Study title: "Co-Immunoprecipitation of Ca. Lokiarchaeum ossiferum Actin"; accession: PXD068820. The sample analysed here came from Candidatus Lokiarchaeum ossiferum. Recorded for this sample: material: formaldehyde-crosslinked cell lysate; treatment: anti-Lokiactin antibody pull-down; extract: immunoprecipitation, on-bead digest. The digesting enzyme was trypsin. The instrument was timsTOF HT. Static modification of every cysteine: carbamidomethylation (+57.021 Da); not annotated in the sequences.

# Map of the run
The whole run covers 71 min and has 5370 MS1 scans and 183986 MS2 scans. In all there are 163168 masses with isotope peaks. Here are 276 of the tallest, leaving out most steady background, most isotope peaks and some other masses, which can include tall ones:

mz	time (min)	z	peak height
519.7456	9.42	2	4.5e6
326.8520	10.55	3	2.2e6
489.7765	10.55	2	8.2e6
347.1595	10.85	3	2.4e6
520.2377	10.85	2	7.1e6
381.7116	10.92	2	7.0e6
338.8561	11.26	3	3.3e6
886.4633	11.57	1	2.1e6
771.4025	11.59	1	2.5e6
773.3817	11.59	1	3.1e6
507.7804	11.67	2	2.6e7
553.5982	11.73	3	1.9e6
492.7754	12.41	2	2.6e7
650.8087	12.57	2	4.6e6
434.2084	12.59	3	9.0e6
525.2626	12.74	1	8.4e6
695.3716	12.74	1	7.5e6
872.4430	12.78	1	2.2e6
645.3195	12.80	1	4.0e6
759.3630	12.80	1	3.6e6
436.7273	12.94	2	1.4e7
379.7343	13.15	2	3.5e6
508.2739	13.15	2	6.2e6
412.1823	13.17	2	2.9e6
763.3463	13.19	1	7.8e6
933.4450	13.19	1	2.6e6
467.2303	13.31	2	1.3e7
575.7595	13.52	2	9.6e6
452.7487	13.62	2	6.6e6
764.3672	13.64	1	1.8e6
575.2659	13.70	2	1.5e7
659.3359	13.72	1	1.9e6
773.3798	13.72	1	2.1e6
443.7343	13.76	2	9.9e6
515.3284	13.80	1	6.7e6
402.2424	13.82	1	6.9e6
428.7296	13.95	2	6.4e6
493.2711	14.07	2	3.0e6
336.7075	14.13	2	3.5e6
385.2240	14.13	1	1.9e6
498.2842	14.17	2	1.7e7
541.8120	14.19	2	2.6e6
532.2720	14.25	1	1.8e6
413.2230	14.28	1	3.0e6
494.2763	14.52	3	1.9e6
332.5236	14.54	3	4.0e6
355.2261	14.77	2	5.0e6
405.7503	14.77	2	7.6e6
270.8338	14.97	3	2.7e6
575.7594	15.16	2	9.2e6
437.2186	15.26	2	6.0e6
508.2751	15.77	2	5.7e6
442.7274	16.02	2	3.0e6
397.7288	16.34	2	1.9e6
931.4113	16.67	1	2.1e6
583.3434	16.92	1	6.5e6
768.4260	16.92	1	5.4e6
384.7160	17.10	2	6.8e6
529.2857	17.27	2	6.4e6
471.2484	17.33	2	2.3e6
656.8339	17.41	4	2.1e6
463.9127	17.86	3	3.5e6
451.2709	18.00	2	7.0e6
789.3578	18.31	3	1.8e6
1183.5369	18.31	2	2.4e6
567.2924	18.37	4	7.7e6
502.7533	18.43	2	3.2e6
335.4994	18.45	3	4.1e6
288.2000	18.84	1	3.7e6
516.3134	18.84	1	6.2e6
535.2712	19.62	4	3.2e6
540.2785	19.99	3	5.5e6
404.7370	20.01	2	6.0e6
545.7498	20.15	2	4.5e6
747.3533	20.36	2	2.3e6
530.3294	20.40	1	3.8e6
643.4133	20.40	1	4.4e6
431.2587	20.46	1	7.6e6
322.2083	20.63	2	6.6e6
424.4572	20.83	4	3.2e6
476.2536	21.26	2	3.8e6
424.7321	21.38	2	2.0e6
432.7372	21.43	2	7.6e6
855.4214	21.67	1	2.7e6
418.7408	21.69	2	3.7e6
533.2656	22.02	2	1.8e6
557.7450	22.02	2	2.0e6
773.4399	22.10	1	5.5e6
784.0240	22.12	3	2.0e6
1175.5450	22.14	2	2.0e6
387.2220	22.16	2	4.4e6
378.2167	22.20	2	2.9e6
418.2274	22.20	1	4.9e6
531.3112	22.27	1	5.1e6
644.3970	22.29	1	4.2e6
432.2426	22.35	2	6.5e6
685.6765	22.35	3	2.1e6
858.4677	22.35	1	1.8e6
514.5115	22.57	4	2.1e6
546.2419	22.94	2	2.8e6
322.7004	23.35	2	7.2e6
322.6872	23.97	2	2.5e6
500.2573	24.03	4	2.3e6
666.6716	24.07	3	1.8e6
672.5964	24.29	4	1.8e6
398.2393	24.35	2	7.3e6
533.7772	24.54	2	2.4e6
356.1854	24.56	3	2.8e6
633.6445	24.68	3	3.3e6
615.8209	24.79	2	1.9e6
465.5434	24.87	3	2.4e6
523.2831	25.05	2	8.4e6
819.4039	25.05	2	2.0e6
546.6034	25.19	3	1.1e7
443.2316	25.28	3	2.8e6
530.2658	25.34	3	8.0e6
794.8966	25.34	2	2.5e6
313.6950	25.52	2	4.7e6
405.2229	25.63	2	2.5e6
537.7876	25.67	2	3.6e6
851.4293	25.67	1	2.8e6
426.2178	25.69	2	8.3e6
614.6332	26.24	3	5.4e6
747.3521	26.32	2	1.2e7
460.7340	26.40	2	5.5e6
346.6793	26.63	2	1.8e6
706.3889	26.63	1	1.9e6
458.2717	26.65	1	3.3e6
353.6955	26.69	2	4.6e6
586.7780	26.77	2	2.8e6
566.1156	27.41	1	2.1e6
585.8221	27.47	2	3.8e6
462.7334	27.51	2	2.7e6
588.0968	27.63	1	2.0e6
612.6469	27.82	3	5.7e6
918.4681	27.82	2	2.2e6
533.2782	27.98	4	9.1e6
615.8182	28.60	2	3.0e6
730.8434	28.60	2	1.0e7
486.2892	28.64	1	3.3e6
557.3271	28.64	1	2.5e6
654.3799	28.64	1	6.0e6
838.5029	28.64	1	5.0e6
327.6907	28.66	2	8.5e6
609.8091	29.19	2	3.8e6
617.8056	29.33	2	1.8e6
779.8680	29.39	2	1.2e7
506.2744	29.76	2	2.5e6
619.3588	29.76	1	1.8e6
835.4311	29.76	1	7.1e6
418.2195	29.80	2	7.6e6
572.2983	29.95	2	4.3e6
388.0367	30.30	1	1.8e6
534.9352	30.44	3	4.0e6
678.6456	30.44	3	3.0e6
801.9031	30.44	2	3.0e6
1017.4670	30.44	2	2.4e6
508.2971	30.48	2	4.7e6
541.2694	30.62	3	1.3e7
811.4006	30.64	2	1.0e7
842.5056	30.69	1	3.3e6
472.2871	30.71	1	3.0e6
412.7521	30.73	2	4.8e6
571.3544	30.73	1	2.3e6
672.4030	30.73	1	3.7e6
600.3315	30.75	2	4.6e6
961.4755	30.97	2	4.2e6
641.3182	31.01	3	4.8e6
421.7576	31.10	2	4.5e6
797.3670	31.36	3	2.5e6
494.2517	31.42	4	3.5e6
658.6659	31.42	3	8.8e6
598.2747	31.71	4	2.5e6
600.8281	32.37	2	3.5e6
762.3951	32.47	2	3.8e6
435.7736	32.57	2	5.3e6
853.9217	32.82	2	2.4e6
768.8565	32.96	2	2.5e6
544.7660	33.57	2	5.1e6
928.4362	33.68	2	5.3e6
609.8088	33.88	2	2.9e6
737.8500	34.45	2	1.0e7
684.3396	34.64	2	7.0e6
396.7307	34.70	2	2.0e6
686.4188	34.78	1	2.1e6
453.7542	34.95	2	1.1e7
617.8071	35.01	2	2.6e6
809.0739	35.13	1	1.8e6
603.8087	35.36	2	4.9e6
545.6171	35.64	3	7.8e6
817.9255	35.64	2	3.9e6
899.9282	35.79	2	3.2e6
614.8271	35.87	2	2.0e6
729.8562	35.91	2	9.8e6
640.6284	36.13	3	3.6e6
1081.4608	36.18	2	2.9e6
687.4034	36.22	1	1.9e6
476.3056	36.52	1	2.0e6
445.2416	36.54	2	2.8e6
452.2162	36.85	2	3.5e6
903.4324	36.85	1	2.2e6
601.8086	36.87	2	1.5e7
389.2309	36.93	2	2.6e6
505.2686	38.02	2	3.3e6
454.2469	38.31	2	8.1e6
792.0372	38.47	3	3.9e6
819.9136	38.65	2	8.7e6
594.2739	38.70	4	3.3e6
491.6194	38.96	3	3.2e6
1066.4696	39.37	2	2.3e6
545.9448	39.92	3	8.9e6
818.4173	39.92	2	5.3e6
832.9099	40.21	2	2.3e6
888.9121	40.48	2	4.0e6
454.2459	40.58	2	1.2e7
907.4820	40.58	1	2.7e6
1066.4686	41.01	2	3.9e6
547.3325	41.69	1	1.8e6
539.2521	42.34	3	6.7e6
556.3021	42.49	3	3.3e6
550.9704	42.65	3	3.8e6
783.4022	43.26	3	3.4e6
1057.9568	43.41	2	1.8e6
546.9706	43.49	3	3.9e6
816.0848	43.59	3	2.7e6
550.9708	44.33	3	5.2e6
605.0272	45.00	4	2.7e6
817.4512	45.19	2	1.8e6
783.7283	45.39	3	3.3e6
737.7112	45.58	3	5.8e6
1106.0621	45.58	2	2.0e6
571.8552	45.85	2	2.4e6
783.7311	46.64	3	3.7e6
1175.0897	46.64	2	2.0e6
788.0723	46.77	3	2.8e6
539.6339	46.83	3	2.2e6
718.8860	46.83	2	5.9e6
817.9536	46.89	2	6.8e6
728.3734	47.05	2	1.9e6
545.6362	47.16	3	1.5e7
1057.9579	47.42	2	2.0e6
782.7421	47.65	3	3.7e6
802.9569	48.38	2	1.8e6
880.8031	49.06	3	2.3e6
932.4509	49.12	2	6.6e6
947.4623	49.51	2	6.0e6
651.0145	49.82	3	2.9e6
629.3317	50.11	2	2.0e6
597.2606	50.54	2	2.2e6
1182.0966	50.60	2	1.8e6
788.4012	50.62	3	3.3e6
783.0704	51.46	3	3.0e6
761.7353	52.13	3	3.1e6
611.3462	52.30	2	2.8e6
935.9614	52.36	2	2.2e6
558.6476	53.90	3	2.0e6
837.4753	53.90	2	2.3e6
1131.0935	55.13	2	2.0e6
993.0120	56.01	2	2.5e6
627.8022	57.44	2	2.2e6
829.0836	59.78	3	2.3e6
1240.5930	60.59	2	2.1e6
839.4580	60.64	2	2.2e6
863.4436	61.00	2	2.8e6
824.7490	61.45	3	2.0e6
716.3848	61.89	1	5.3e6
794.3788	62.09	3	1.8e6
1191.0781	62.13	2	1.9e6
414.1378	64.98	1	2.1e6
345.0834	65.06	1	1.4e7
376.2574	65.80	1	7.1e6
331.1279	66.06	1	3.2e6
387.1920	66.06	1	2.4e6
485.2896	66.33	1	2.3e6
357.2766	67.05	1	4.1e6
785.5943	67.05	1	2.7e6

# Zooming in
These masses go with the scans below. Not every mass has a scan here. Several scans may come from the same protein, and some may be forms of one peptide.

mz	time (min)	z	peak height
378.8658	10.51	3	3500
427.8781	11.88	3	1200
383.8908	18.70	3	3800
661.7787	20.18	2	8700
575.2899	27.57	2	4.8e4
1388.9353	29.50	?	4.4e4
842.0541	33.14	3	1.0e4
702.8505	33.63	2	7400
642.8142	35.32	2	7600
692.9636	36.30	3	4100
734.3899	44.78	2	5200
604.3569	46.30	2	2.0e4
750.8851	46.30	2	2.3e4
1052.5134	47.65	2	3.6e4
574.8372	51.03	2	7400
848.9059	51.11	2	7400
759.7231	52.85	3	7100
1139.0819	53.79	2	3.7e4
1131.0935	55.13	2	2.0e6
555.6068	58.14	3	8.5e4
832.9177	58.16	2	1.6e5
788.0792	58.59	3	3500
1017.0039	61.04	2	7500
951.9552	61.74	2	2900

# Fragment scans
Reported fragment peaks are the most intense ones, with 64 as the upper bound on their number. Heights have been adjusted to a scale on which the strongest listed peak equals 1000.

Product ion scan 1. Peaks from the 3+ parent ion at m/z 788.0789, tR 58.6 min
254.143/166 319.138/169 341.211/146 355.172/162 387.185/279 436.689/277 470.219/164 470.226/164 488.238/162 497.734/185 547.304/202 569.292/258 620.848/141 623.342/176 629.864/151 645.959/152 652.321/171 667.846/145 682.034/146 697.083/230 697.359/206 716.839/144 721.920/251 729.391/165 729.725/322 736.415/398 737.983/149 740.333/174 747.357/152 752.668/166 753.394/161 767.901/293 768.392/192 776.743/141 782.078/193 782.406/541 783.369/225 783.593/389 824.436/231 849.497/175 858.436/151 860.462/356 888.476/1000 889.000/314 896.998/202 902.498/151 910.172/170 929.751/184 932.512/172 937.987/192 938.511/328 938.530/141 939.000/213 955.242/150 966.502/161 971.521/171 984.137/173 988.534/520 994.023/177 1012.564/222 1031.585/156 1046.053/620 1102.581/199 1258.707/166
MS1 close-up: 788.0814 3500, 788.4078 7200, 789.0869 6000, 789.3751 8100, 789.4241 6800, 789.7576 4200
Ions assigned: 623.342 = y5 | 736.415 = y6 | 849.497 = y7 | 1012.564 = y8 | 767.901 = y13++ | 824.436 = y14++ | 888.476 = y16++ | 937.987 = y17++ | 988.534 = y18++ | 1046.053 = y19++ | 1102.581 = y20++ | 387.185 = b4 | 488.238 = b5 | 470.226 = b5-H2O | 569.292 = b6-H2O | 697.359 = b8-H2O | 782.078 = precursor-H2O+++ | 782.406 = precursor-NH3+++
Leading candidate: ASIDTVGALGDHNVYLLYEIAK - very strong
Source protein: VWFA domain-containing protein (NEF87_004999, A0ABY6HYV6)

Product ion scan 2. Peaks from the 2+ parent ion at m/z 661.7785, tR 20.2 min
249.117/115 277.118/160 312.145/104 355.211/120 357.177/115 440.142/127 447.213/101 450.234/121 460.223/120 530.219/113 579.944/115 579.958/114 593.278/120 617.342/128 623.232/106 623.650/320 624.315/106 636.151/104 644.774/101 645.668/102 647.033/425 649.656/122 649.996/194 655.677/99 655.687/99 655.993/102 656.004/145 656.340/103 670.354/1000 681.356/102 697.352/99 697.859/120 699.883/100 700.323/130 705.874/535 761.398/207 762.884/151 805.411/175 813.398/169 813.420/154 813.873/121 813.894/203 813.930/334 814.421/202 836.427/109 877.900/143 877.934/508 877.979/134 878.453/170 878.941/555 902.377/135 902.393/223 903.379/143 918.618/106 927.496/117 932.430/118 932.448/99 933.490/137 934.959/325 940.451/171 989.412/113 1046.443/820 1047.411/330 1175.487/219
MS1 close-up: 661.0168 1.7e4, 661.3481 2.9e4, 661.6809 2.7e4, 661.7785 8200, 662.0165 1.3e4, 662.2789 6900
Ions assigned: 450.234 = y4 | 700.323 = y6 | 902.393 = y8 | 989.412 = y9 | 1046.443 = y10 | 1175.487 = y11 | 277.118 = b2 | 623.232 = b6
Leading candidate: FEGSSDYSTSSR - very strong
Source protein: PGF-CTERM sorting domain-containing protein (NEF87_000673, A0ABY6HM55)

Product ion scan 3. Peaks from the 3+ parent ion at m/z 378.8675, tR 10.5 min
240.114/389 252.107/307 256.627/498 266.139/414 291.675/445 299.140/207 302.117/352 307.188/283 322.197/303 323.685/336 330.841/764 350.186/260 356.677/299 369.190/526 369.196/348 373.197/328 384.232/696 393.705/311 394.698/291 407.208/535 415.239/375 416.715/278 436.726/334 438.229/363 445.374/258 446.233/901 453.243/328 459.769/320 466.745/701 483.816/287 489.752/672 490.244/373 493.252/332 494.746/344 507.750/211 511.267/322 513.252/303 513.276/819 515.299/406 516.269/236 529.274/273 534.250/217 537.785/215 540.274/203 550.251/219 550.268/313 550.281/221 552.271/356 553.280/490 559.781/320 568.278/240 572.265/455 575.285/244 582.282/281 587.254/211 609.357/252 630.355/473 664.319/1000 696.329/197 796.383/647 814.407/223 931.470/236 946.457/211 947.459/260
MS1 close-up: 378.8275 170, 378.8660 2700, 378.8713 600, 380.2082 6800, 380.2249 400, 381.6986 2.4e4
Ions assigned: 493.252 = y5 | 550.268 = y6 | 664.319 = y8 | 446.233 = y10++ | 350.186 = b8++ | 407.208 = b10++ | 796.383 = b10-NH3 | 373.197 = precursor-NH3+++
Leading candidate: SRGR(me)GGGGGGFR - moderate; alternatively SR(me)GRGGGGGGFR - very weak
Same sequence; the site is what is uncertain.
Source protein: Keratin, type II cytoskeletal 2 epidermal (KRT2, P35908, Homo sapiens) (or a close relative), a common contaminant

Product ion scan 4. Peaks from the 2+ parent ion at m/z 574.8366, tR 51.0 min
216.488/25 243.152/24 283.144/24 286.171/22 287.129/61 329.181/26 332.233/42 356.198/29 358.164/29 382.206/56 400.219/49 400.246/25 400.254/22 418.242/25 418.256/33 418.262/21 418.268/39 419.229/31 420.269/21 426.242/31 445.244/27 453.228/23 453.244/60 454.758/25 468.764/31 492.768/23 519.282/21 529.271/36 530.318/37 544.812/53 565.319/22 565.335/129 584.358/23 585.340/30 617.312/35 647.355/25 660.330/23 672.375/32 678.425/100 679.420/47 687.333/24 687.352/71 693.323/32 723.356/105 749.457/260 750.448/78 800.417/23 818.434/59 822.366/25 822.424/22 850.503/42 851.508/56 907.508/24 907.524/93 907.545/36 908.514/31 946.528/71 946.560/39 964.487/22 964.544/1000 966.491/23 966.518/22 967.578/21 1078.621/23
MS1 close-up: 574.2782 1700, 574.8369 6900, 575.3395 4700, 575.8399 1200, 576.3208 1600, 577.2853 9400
Ions assigned: 418.268 = y4 | 565.335 = y5 | 678.425 = y6 | 749.457 = y7 | 850.503 = y8 | 907.524 = y9 | 964.544 = y10 | 400.219 = b5 | 818.434 = b9 | 400.254 = y4-H2O | 946.528 = y10-H2O | 530.318 = y11-H2O++ | 382.206 = b5-H2O | 453.244 = b6-H2O | 329.181 = internal LGGT | 419.229 = internal ALFS
Leading candidate: ALGGTALFSALK - very strong
Source protein: VWFA domain-containing protein (NEF87_004999, A0ABY6HYV6)

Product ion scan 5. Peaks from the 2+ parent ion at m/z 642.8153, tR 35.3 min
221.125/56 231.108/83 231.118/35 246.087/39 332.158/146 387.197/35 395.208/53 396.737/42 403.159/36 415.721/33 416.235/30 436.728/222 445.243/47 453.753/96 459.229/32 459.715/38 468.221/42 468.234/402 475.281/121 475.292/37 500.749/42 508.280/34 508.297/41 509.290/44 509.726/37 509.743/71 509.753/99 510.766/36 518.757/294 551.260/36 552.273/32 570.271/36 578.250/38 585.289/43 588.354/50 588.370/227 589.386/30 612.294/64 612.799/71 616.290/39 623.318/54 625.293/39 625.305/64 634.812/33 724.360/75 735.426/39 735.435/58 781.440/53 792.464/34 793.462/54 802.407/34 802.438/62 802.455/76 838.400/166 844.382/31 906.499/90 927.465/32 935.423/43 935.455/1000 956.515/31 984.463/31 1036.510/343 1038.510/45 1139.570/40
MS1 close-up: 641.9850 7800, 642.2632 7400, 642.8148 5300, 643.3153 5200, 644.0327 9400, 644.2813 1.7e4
Ions assigned: 395.208 = y3 | 508.280 = y4 | 623.318 = y5 | 724.360 = y6 | 838.400 = y7 | 935.455 = y8 | 468.234 = y8++ | 1036.510 = y9 | 518.757 = y9++ | 459.229 = y8-H2O++ | 459.715 = y8-NH3++ | 509.753 = y9-H2O++ | 231.108 = b2-H2O | 332.158 = b3-H2O | 221.125 = a2
Leading candidate: FTTPNTDLGYR - very strong
Source protein: Methyltransferase type 11 domain-containing protein (NEF87_004355, A0ABY6HX13)

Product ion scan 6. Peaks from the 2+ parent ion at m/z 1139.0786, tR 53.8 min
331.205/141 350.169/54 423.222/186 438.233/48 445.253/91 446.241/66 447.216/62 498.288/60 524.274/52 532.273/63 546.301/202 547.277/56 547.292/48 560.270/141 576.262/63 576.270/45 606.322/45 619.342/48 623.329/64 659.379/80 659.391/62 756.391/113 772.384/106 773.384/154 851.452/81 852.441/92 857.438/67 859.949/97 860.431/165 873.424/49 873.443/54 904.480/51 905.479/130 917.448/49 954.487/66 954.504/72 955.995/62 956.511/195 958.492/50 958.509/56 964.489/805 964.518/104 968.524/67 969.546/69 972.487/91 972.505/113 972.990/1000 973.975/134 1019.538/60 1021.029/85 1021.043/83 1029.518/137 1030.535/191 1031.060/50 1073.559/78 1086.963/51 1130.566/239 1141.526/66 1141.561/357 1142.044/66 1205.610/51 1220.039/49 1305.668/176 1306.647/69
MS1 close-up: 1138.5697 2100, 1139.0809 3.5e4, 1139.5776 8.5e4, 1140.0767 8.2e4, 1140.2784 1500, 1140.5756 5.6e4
Ions assigned: nothing assigned
Leading candidate: no reliable match

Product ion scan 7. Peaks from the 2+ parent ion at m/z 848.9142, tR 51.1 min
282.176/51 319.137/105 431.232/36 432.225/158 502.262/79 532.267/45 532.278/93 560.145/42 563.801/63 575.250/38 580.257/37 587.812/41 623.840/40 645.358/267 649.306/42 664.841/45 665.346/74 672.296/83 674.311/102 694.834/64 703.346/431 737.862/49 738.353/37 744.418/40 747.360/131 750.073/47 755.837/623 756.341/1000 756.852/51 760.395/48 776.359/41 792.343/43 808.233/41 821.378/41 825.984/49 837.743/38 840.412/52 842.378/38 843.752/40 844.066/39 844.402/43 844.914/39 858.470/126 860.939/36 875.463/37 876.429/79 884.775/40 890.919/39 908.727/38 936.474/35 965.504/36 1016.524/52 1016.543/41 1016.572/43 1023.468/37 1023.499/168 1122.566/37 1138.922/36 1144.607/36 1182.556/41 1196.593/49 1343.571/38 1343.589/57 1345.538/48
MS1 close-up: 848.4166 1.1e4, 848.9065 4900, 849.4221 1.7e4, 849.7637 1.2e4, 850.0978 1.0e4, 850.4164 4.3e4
Ions assigned: 431.232 = y3 | 649.306 = y4 | 876.429 = y6 | 1023.499 = y7 | 1122.566 = y8 | 703.346 = y11++ | 575.250 = b6 | 674.311 = b7 | 821.378 = b8 | 694.834 = y11-NH3++ | 737.862 = y12-H2O++ | 738.353 = y12-NH3++
Leading candidate: GFSPADVFVQW(diox)QQR - weak

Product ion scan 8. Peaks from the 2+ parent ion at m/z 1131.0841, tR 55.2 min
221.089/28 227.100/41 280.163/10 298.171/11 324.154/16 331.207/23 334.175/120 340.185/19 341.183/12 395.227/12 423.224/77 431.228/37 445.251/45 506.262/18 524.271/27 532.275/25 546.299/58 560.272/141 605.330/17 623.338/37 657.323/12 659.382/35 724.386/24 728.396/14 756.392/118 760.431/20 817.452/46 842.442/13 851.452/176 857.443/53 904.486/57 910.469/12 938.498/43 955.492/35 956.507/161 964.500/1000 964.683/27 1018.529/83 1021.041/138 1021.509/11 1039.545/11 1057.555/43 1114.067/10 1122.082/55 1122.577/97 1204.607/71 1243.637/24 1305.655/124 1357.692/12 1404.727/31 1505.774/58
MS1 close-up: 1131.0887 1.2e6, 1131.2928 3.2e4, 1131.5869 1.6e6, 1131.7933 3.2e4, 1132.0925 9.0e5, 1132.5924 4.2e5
Ions assigned: 331.207 = y3 | 445.251 = y4 | 546.299 = y5 | 659.382 = y6 | 760.431 = y7 | 817.452 = y8 | 904.486 = y9 | 1018.529 = y10 | 1204.607 = y11 | 1305.655 = y12 | 1404.727 = y13 | 1505.774 = y14 | 851.452 = y16++ | 964.500 = y18++ | 1021.041 = y19++ | 221.089 = b2 | 334.175 = b3 | 431.228 = b4 | 560.272 = b5 | 657.323 = b6 | 756.392 = b7 | 857.443 = b8 | 956.507 = b9 | 1057.555 = b10 | 1243.637 = b11 | 1357.692 = b12 | 842.442 = y16-H2O++ | 955.492 = y18-H2O++ | 938.498 = b9-H2O | 1039.545 = b10-H2O | 532.275 = a5 | 728.396 = a7 | 1122.082 = precursor-H2O++ | 1122.577 = precursor-NH3++ | 324.154 = internal PEP | 340.185 = internal LPE | 423.224 = internal PEPV | 524.271 = internal PEPVT | 623.338 = internal PEPVTV
Leading candidate: GYLPEPVTVTWNSGTLTNGVR - very strong

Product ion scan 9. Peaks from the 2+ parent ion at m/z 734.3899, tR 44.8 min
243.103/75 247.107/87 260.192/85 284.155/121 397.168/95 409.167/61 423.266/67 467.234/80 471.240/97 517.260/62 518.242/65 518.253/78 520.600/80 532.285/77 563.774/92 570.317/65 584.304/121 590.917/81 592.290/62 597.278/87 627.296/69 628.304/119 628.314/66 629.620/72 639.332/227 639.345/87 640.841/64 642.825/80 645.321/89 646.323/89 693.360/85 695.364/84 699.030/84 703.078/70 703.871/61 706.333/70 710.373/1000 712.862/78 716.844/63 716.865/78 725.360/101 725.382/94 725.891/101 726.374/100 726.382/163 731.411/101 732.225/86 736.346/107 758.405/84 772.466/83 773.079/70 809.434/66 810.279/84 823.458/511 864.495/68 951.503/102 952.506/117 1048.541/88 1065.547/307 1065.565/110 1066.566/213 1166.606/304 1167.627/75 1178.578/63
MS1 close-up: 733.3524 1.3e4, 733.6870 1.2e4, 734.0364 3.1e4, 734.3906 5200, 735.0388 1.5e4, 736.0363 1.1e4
Ions assigned: 260.192 = y2 | 423.266 = y3 | 639.332 = y5 | 710.373 = y6 | 823.458 = y7 | 951.503 = y8 | 1065.565 = y9 | 1166.606 = y10 | 517.260 = b5 | 645.321 = b6 | 758.405 = b7 | 1048.541 = y9-NH3 | 284.155 = b3-H2O | 628.304 = b6-NH3 | 725.382 = precursor-H2O++ | 952.506 = y8 M+1
Leading candidate: STLTNQIASEYLK - very strong
Source protein: Fused isobutyryl-CoA mutase (NEF87_005036, A0ABY6I1U3)

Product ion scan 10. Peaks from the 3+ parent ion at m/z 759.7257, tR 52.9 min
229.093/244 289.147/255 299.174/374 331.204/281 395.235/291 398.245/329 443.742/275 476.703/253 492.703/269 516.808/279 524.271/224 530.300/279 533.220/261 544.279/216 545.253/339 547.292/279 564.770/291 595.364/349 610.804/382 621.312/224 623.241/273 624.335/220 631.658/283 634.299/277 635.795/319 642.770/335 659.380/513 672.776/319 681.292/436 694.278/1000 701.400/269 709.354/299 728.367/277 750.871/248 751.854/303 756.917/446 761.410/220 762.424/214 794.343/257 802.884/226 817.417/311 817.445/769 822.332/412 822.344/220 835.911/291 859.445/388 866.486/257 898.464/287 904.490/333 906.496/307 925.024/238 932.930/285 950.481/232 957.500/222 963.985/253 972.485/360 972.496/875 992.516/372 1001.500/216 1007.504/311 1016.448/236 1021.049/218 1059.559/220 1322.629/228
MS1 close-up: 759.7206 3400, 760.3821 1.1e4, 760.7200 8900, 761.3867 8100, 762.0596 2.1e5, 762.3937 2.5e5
Ions assigned: 331.204 = y3 | 659.380 = y6 | 817.445 = y8 | 904.490 = y9 | 859.445 = y16++ | 972.485 = y18++ | 972.496 = b9 | 443.742 = y9-H2O++ | 1001.500 = y10-NH3 | 963.985 = y18-NH3++
Leading candidate: GYLPEP(ox)VTVTWNSGTLTNGVR - very weak; alternatively GYLPEPVTVTW(ox)NSGTLTNGVR - very weak
Same sequence; the site is what is uncertain.

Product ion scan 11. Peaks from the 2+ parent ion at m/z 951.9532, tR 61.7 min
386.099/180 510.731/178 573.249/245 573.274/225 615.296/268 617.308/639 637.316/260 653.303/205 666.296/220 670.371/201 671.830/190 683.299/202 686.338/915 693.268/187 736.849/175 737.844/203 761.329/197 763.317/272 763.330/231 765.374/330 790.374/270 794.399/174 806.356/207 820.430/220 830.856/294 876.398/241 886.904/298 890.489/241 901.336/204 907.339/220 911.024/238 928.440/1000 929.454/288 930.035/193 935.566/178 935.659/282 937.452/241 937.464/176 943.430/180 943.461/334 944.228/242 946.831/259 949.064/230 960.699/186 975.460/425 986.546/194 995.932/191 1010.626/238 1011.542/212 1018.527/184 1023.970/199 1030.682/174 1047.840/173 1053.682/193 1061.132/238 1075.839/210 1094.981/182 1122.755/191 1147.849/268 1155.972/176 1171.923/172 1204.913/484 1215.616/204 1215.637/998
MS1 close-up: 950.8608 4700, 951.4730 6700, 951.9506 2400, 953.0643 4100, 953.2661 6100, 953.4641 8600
Ions assigned: 637.316 = y5 | 765.374 = y6 | 928.440 = y7 | 763.317 = b6 | 876.398 = b7 | 975.460 = b8 | 886.904 = y14-NH3++ | 943.430 = precursor-NH3++
Leading candidate: IEEFEDLVYQDFDIK - strong
Source protein: PGF-CTERM sorting domain-containing protein (NEF87_000673, A0ABY6HM55)

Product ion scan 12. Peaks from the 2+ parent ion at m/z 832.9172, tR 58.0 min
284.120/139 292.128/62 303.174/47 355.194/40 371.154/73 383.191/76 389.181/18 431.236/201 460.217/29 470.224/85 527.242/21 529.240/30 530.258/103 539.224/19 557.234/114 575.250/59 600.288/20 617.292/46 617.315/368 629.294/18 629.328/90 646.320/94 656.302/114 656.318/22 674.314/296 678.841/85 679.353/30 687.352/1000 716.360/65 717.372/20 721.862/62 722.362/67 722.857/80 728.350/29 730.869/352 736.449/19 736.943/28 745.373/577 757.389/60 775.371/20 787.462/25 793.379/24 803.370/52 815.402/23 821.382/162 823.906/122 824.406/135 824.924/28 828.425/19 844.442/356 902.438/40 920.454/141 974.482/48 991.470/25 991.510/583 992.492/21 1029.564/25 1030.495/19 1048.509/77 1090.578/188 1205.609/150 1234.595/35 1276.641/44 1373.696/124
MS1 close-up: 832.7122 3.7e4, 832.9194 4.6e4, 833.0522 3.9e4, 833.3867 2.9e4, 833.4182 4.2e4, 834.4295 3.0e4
Ions assigned: 303.174 = y2 | 431.236 = y3 | 617.315 = y4 | 745.373 = y5 | 844.442 = y6 | 991.510 = y7 | 1090.578 = y8 | 1205.609 = y9 | 1276.641 = y10 | 1373.696 = y11 | 687.352 = y11++ | 730.869 = y12++ | 292.128 = b3 | 389.181 = b4 | 460.217 = b5 | 575.250 = b6 | 674.314 = b7 | 821.382 = b8 | 920.454 = b9 | 1048.509 = b10 | 1234.595 = b11 | 600.288 = y4-NH3 | 728.350 = y5-NH3 | 974.482 = y7-NH3 | 678.841 = y11-NH3++ | 721.862 = y12-H2O++ | 557.234 = b6-H2O | 656.302 = b7-H2O | 803.370 = b8-H2O | 902.438 = b9-H2O | 1030.495 = b10-H2O | 646.320 = a7 | 823.906 = precursor-H2O++ | 824.406 = precursor-NH3++ | 371.154 = internal SPAD | 383.191 = internal PADV | 530.258 = internal PADVF | 629.328 = internal PADVFV | 722.362 = y12-H2O++ M+1 | 722.857 = y12-H2O++ M+2
Leading candidate: GFSPADVFVQWQQR - very strong

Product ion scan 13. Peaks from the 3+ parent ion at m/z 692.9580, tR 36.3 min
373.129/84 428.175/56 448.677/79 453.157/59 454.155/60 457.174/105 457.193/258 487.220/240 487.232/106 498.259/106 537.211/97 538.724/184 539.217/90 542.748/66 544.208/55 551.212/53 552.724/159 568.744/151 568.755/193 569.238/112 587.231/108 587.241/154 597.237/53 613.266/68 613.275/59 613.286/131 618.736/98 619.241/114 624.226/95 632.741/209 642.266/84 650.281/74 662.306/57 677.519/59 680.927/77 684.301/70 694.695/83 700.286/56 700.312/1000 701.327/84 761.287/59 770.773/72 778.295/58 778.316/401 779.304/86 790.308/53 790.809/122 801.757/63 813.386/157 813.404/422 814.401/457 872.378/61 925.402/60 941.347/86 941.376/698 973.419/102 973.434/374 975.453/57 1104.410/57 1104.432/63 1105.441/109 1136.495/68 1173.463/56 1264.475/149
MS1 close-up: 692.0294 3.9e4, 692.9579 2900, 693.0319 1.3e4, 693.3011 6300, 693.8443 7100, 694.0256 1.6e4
Ions assigned: 498.259 = y4 | 613.286 = y5 | 700.312 = y6 | 813.404 = y7 | 973.434 = y8 | 487.220 = y8++ | 1136.495 = y9 | 568.755 = y9++ | 650.281 = y10++ | 778.316 = b6 | 941.376 = b7 | 1104.432 = b8 | 552.724 = b8++ | 1264.475 = b9 | 632.741 = b9++ | 790.308 = b12++ | 597.237 = b5-H2O | 761.287 = b6-NH3 | 544.208 = b8-NH3++ | 624.226 = b9-NH3++
Leading candidate: NNDRDYYYCISDYSTK - strong
Source protein: Methyltransferase type 11 domain-containing protein (NEF87_004355, A0ABY6HX13)

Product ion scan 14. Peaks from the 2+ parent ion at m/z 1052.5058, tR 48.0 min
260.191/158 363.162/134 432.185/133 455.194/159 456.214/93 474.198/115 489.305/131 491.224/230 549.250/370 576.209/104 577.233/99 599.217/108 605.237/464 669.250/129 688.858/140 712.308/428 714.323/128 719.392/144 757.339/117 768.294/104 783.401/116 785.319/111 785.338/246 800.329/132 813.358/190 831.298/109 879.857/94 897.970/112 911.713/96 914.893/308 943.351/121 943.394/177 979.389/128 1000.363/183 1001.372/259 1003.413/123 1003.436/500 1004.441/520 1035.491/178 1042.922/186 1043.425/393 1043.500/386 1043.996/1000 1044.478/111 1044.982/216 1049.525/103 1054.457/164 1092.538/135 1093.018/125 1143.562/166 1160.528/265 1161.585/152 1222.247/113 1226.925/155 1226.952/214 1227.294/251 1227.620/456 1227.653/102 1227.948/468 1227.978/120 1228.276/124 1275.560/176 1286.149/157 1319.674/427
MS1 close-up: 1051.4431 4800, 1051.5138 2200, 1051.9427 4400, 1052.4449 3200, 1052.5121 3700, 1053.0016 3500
Ions assigned: 489.305 = y4 | 719.392 = y6 | 1161.585 = y10 | 1319.674 = y12 | 363.162 = b3 | 491.224 = b4 | 785.338 = b6 | 943.394 = b8 | 474.198 = b4-NH3 | 605.237 = b5-NH3 | 768.294 = b6-NH3 | 1043.500 = precursor-H2O++ | 1043.996 = precursor-NH3++
Leading candidate: QYAQMYGTAEEITEQTIK - strong
Source protein: VWFA domain-containing protein (NEF87_004999, A0ABY6HYV6)

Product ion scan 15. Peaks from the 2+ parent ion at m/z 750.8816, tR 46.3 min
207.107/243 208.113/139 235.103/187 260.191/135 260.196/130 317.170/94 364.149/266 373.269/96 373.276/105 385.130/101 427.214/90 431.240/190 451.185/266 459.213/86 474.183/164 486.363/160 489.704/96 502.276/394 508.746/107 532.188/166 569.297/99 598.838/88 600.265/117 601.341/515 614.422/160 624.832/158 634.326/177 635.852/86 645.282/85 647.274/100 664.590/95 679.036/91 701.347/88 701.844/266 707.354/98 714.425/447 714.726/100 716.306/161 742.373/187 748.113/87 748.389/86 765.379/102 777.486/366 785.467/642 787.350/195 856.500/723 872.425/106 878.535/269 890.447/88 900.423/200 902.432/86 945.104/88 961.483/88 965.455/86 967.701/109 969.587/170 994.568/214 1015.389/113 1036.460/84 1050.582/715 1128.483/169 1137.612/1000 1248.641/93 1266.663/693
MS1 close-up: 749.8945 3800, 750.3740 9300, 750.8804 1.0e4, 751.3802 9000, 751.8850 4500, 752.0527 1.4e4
Ions assigned: 260.196 = y2 | 373.276 = y3 | 486.363 = y4 | 614.422 = y5 | 777.486 = y6 | 878.535 = y7 | 1050.582 = y9 | 1137.612 = y10 | 1266.663 = y11 | 707.354 = y12++ | 235.103 = b2 | 364.149 = b3 | 451.185 = b4 | 1015.389 = b9 | 1128.483 = b10 | 1248.641 = y11-H2O | 624.832 = y11-H2O++ | 742.373 = precursor-NH3++
Leading candidate: SFESGDTYQIILK - very strong
Source protein: VWFA domain-containing protein (NEF87_004999, A0ABY6HYV6)

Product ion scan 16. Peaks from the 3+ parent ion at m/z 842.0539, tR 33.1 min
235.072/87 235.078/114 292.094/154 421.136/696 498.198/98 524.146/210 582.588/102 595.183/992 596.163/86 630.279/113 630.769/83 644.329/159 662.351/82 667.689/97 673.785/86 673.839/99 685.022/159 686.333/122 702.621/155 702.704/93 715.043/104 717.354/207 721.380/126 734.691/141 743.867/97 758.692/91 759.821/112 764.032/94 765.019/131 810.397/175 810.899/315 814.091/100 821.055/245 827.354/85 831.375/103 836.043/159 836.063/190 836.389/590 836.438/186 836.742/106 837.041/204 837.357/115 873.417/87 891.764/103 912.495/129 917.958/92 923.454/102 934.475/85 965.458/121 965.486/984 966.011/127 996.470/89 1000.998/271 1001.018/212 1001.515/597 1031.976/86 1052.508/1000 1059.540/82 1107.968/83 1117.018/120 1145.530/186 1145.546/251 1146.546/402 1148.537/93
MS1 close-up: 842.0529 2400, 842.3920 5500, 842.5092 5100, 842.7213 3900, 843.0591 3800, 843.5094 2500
Ions assigned: nothing assigned
Leading candidate: no peptide assigned

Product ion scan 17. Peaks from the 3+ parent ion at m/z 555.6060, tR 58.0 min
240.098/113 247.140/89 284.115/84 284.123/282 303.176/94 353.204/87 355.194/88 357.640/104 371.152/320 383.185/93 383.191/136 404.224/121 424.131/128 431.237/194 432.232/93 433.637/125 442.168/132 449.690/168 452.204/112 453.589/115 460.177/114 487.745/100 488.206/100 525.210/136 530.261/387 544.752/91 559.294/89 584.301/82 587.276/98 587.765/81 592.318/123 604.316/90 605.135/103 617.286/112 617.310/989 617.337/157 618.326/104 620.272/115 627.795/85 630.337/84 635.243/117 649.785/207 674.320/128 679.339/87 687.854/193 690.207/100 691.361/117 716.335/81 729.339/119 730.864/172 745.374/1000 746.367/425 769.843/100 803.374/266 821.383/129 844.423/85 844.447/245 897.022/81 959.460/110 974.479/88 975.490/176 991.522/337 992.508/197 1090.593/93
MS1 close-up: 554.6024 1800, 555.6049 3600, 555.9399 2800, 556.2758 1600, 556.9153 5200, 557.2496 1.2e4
The same neutral mass as scan 12, in a different charge state and at about the same time. Recurring here: that scan's y2, y3, y4, y5, y6, y7, y8 and y12++.
Ions assigned: 303.176 = y2 | 431.237 = y3 | 617.310 = y4 | 745.374 = y5 | 844.447 = y6 | 991.522 = y7 | 1090.593 = y8 | 730.864 = y12++ | 674.320 = b7 | 821.383 = b8 | 974.479 = y7-NH3 | 487.745 = y7-NH3++ | 803.374 = b8-H2O | 284.123 = internal PAD | 383.191 = internal PADV | 530.261 = internal PADVF
Leading candidate: GFSPADVFVQWQQR - very strong

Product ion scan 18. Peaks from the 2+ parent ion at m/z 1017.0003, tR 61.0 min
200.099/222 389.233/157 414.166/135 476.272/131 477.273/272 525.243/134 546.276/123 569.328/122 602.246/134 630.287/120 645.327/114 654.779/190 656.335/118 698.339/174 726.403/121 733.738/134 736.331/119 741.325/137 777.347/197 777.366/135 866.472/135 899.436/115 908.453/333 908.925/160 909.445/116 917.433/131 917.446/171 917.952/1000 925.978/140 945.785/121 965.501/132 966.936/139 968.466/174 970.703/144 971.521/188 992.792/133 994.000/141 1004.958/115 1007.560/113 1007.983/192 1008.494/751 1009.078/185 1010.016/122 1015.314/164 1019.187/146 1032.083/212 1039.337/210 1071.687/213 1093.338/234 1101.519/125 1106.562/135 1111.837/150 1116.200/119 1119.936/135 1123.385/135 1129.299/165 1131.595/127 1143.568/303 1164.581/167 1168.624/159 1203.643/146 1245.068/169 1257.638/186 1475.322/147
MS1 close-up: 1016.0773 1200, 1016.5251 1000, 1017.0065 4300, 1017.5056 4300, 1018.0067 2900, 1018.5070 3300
Ions assigned: 389.233 = y3 | 476.272 = y4 | 1143.568 = y9 | 917.446 = y15++ | 200.099 = b2 | 630.287 = b6 | 777.347 = b7 | 908.453 = y15-H2O++ | 908.925 = y15-NH3++ | 525.243 = b5-H2O | 1007.983 = precursor-H2O++ | 1008.494 = precursor-NH3++
Leading candidate: AQQTNSFLEYDLFSLEK - strong
Source protein: Methyltransferase type 11 domain-containing protein (NEF87_004355, A0ABY6HX13)

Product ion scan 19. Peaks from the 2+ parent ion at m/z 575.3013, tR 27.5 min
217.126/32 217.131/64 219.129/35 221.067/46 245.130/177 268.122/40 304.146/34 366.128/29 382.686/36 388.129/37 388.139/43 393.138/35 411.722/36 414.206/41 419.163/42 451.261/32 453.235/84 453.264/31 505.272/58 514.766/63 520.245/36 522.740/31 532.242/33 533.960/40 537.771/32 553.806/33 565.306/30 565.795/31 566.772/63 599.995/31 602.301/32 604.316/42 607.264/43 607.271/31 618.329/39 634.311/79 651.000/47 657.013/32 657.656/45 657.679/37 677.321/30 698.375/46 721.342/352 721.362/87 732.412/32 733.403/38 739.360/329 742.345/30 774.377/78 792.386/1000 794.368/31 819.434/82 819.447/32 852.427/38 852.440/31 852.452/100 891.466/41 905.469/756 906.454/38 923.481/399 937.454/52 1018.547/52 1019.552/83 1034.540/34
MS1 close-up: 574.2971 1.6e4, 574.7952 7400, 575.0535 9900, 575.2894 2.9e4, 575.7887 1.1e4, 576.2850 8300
Ions assigned: 505.272 = y4 | 634.311 = y5 | 721.342 = y6 | 792.386 = y7 | 905.469 = y8 | 453.235 = y8++ | 1018.547 = y9 | 245.130 = b2 | 774.377 = y7-H2O | 217.131 = a2
Leading candidate: MLIASEQTTR - very strong
Source protein: VWFA domain-containing protein (NEF87_004999, A0ABY6HYV6)

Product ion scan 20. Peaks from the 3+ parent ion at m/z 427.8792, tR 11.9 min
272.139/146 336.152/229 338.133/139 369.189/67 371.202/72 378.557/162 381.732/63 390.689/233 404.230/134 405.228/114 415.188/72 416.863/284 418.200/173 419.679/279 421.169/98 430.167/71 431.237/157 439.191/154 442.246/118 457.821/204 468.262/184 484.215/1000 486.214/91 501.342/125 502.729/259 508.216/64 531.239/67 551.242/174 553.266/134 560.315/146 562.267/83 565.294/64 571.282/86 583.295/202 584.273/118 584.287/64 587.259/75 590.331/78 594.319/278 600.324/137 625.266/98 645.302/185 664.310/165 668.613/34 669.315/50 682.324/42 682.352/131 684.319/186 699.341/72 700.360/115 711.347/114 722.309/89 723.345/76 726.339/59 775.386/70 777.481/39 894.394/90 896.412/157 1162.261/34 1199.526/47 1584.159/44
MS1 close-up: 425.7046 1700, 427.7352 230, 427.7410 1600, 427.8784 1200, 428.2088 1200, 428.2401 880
Ions assigned: 371.202 = y3 | 442.246 = y4 | 571.282 = y5 | 699.341 = y6 | 272.139 = b2 | 369.189 = b3 | 484.215 = b4 | 583.295 = b5 | 711.347 = b6 | 553.266 = y5-H2O | 682.324 = y6-NH3 | 896.412 = y8-NH3 | 894.394 = b8-NH3
Leading candidate: DRPDVQEAHSK - very strong
Source protein: Uncharacterized protein (NEF87_003727, A0ABY6HX77)

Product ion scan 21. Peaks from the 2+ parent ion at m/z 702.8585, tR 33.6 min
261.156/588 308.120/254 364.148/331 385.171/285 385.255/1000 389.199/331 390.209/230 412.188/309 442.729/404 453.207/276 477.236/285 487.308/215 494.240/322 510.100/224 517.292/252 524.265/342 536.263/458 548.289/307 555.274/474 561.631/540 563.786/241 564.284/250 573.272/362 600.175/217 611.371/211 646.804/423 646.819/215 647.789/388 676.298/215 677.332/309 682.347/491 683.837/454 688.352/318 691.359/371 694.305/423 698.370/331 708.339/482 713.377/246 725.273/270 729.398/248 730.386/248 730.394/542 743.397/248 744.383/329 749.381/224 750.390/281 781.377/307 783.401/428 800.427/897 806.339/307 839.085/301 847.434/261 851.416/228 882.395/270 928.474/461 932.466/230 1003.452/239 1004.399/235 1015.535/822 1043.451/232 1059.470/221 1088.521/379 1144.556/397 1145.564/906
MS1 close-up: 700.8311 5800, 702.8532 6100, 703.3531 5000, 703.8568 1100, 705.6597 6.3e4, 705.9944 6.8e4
Ions assigned: 385.255 = y3 | 729.398 = y6 | 800.427 = y7 | 928.474 = y8 | 1015.535 = y9 | 1144.556 = y10 | 261.156 = b2 | 390.209 = b3 | 477.236 = b4 | 783.401 = y7-NH3 | 563.786 = y10-H2O++ | 1003.452 = b9-NH3 | 364.148 = internal FES | 564.284 = y10-H2O++ M+1
Leading candidate: IFESQANETPLR - very strong
Source protein: Serine/threonine specific protein phosphatases domain-containing protein (NEF87_003019, A0ABY6HT89)

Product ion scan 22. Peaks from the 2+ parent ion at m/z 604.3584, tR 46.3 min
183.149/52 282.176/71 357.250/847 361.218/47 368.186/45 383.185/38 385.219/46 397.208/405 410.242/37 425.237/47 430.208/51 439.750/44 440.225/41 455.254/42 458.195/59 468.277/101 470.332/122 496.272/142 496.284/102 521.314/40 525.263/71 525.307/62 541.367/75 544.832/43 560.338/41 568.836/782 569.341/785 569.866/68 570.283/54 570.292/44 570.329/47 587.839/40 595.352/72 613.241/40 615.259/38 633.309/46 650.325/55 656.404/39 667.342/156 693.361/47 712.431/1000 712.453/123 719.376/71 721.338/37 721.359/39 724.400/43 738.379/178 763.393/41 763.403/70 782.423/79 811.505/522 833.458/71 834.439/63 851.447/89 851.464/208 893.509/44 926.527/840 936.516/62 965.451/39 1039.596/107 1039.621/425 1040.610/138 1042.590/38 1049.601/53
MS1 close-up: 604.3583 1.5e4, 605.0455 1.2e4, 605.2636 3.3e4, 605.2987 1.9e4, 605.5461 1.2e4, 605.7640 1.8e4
Ions assigned: nothing assigned
Leading candidate: unassigned

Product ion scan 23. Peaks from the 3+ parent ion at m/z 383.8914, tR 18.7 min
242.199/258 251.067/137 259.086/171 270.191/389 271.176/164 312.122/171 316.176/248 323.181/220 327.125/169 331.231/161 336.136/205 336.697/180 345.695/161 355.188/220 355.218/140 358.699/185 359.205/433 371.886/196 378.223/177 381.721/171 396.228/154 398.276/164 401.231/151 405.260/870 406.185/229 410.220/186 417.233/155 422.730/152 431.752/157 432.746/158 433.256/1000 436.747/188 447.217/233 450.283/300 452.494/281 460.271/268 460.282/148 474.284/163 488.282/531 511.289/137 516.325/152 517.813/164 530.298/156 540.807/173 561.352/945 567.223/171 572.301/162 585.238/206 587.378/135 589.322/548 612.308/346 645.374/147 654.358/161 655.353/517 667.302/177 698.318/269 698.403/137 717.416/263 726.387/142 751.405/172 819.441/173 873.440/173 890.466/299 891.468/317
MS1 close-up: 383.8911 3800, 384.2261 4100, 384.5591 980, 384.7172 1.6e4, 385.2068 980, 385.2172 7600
Ions assigned: 331.231 = y3 | 460.282 = y4 | 589.322 = y5 | 717.416 = y6 | 359.205 = y6++ | 270.191 = b2 | 433.256 = b3 | 561.352 = b4 | 345.695 = b5++ | 819.441 = b6 | 410.220 = b6++ | 890.466 = b7 | 572.301 = y5-NH3 | 488.282 = y8-H2O++ | 336.697 = b5-H2O++ | 873.440 = b7-NH3 | 242.199 = a2 | 405.260 = a3 | 378.223 = precursor-NH3+++ | 891.468 = b7 M+1
Leading candidate: RLYKEEALK - very strong
Source protein: Methyltransferase type 11 domain-containing protein (NEF87_004355, A0ABY6HX13)

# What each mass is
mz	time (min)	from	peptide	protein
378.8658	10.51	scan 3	SRGR(me)GGGGGGFR (site uncertain)	KRT2 of Homo sapiens (or a close relative), a contaminant
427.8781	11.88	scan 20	DRPDVQEAHSK	Uncharacterized protein (A0ABY6HX77)
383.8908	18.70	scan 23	RLYKEEALK	Methyltransferase type 11 domain-containing protein (A0ABY6HX13)
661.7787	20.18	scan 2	FEGSSDYSTSSR	PGF-CTERM sorting domain-containing protein (A0ABY6HM55)
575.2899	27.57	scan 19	MLIASEQTTR	VWFA domain-containing protein (A0ABY6HYV6)
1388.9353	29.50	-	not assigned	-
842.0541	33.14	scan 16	not assigned	-
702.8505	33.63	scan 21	IFESQANETPLR	Serine/threonine specific protein phosphatases domain-containing protein (A0ABY6HT89)
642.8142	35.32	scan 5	FTTPNTDLGYR	Methyltransferase type 11 domain-containing protein (A0ABY6HX13)
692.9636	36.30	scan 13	NNDRDYYYCISDYSTK	Methyltransferase type 11 domain-containing protein (A0ABY6HX13)
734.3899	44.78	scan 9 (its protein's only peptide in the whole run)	STLTNQIASEYLK	Fused isobutyryl-CoA mutase (A0ABY6I1U3) (rests on one peptide)
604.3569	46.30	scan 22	not assigned	-
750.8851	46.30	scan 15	SFESGDTYQIILK	VWFA domain-containing protein (A0ABY6HYV6)
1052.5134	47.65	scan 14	QYAQMYGTAEEITEQTIK	VWFA domain-containing protein (A0ABY6HYV6)
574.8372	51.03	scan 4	ALGGTALFSALK	VWFA domain-containing protein (A0ABY6HYV6)
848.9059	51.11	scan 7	GFSPADVFVQW(diox)QQR (only a guess)	-
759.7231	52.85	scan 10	GYLPEP(ox)VTVTWNSGTLTNGVR (only a guess)	-
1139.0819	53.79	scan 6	not assigned	-
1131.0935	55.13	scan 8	GYLPEPVTVTWNSGTLTNGVR	-
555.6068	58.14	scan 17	GFSPADVFVQWQQR	-
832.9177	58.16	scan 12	GFSPADVFVQWQQR	-
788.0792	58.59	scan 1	ASIDTVGALGDHNVYLLYEIAK	VWFA domain-containing protein (A0ABY6HYV6)
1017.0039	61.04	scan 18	AQQTNSFLEYDLFSLEK	Methyltransferase type 11 domain-containing protein (A0ABY6HX13)
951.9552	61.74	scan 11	IEEFEDLVYQDFDIK	PGF-CTERM sorting domain-containing protein (A0ABY6HM55)

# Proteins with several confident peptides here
- Scans 1, 4, 14, 15 and 19: 5 peptides of VWFA domain-containing protein (NEF87_004999, A0ABY6HYV6). These scans cover residues 114-125, 180-201, 220-229, 281-293 and 349-366 of its 383 residues.
- Scans 2 and 11: 2 peptides of PGF-CTERM sorting domain-containing protein (NEF87_000673, A0ABY6HM55). These scans cover residues 25-36 and 100-114 of its 1422 residues.
- Scans 5, 13, 18 and 23: 4 peptides of Methyltransferase type 11 domain-containing protein (NEF87_004355, A0ABY6HX13). These scans cover residues 34-42, 72-88, 132-142 and 146-161 of its 294 residues.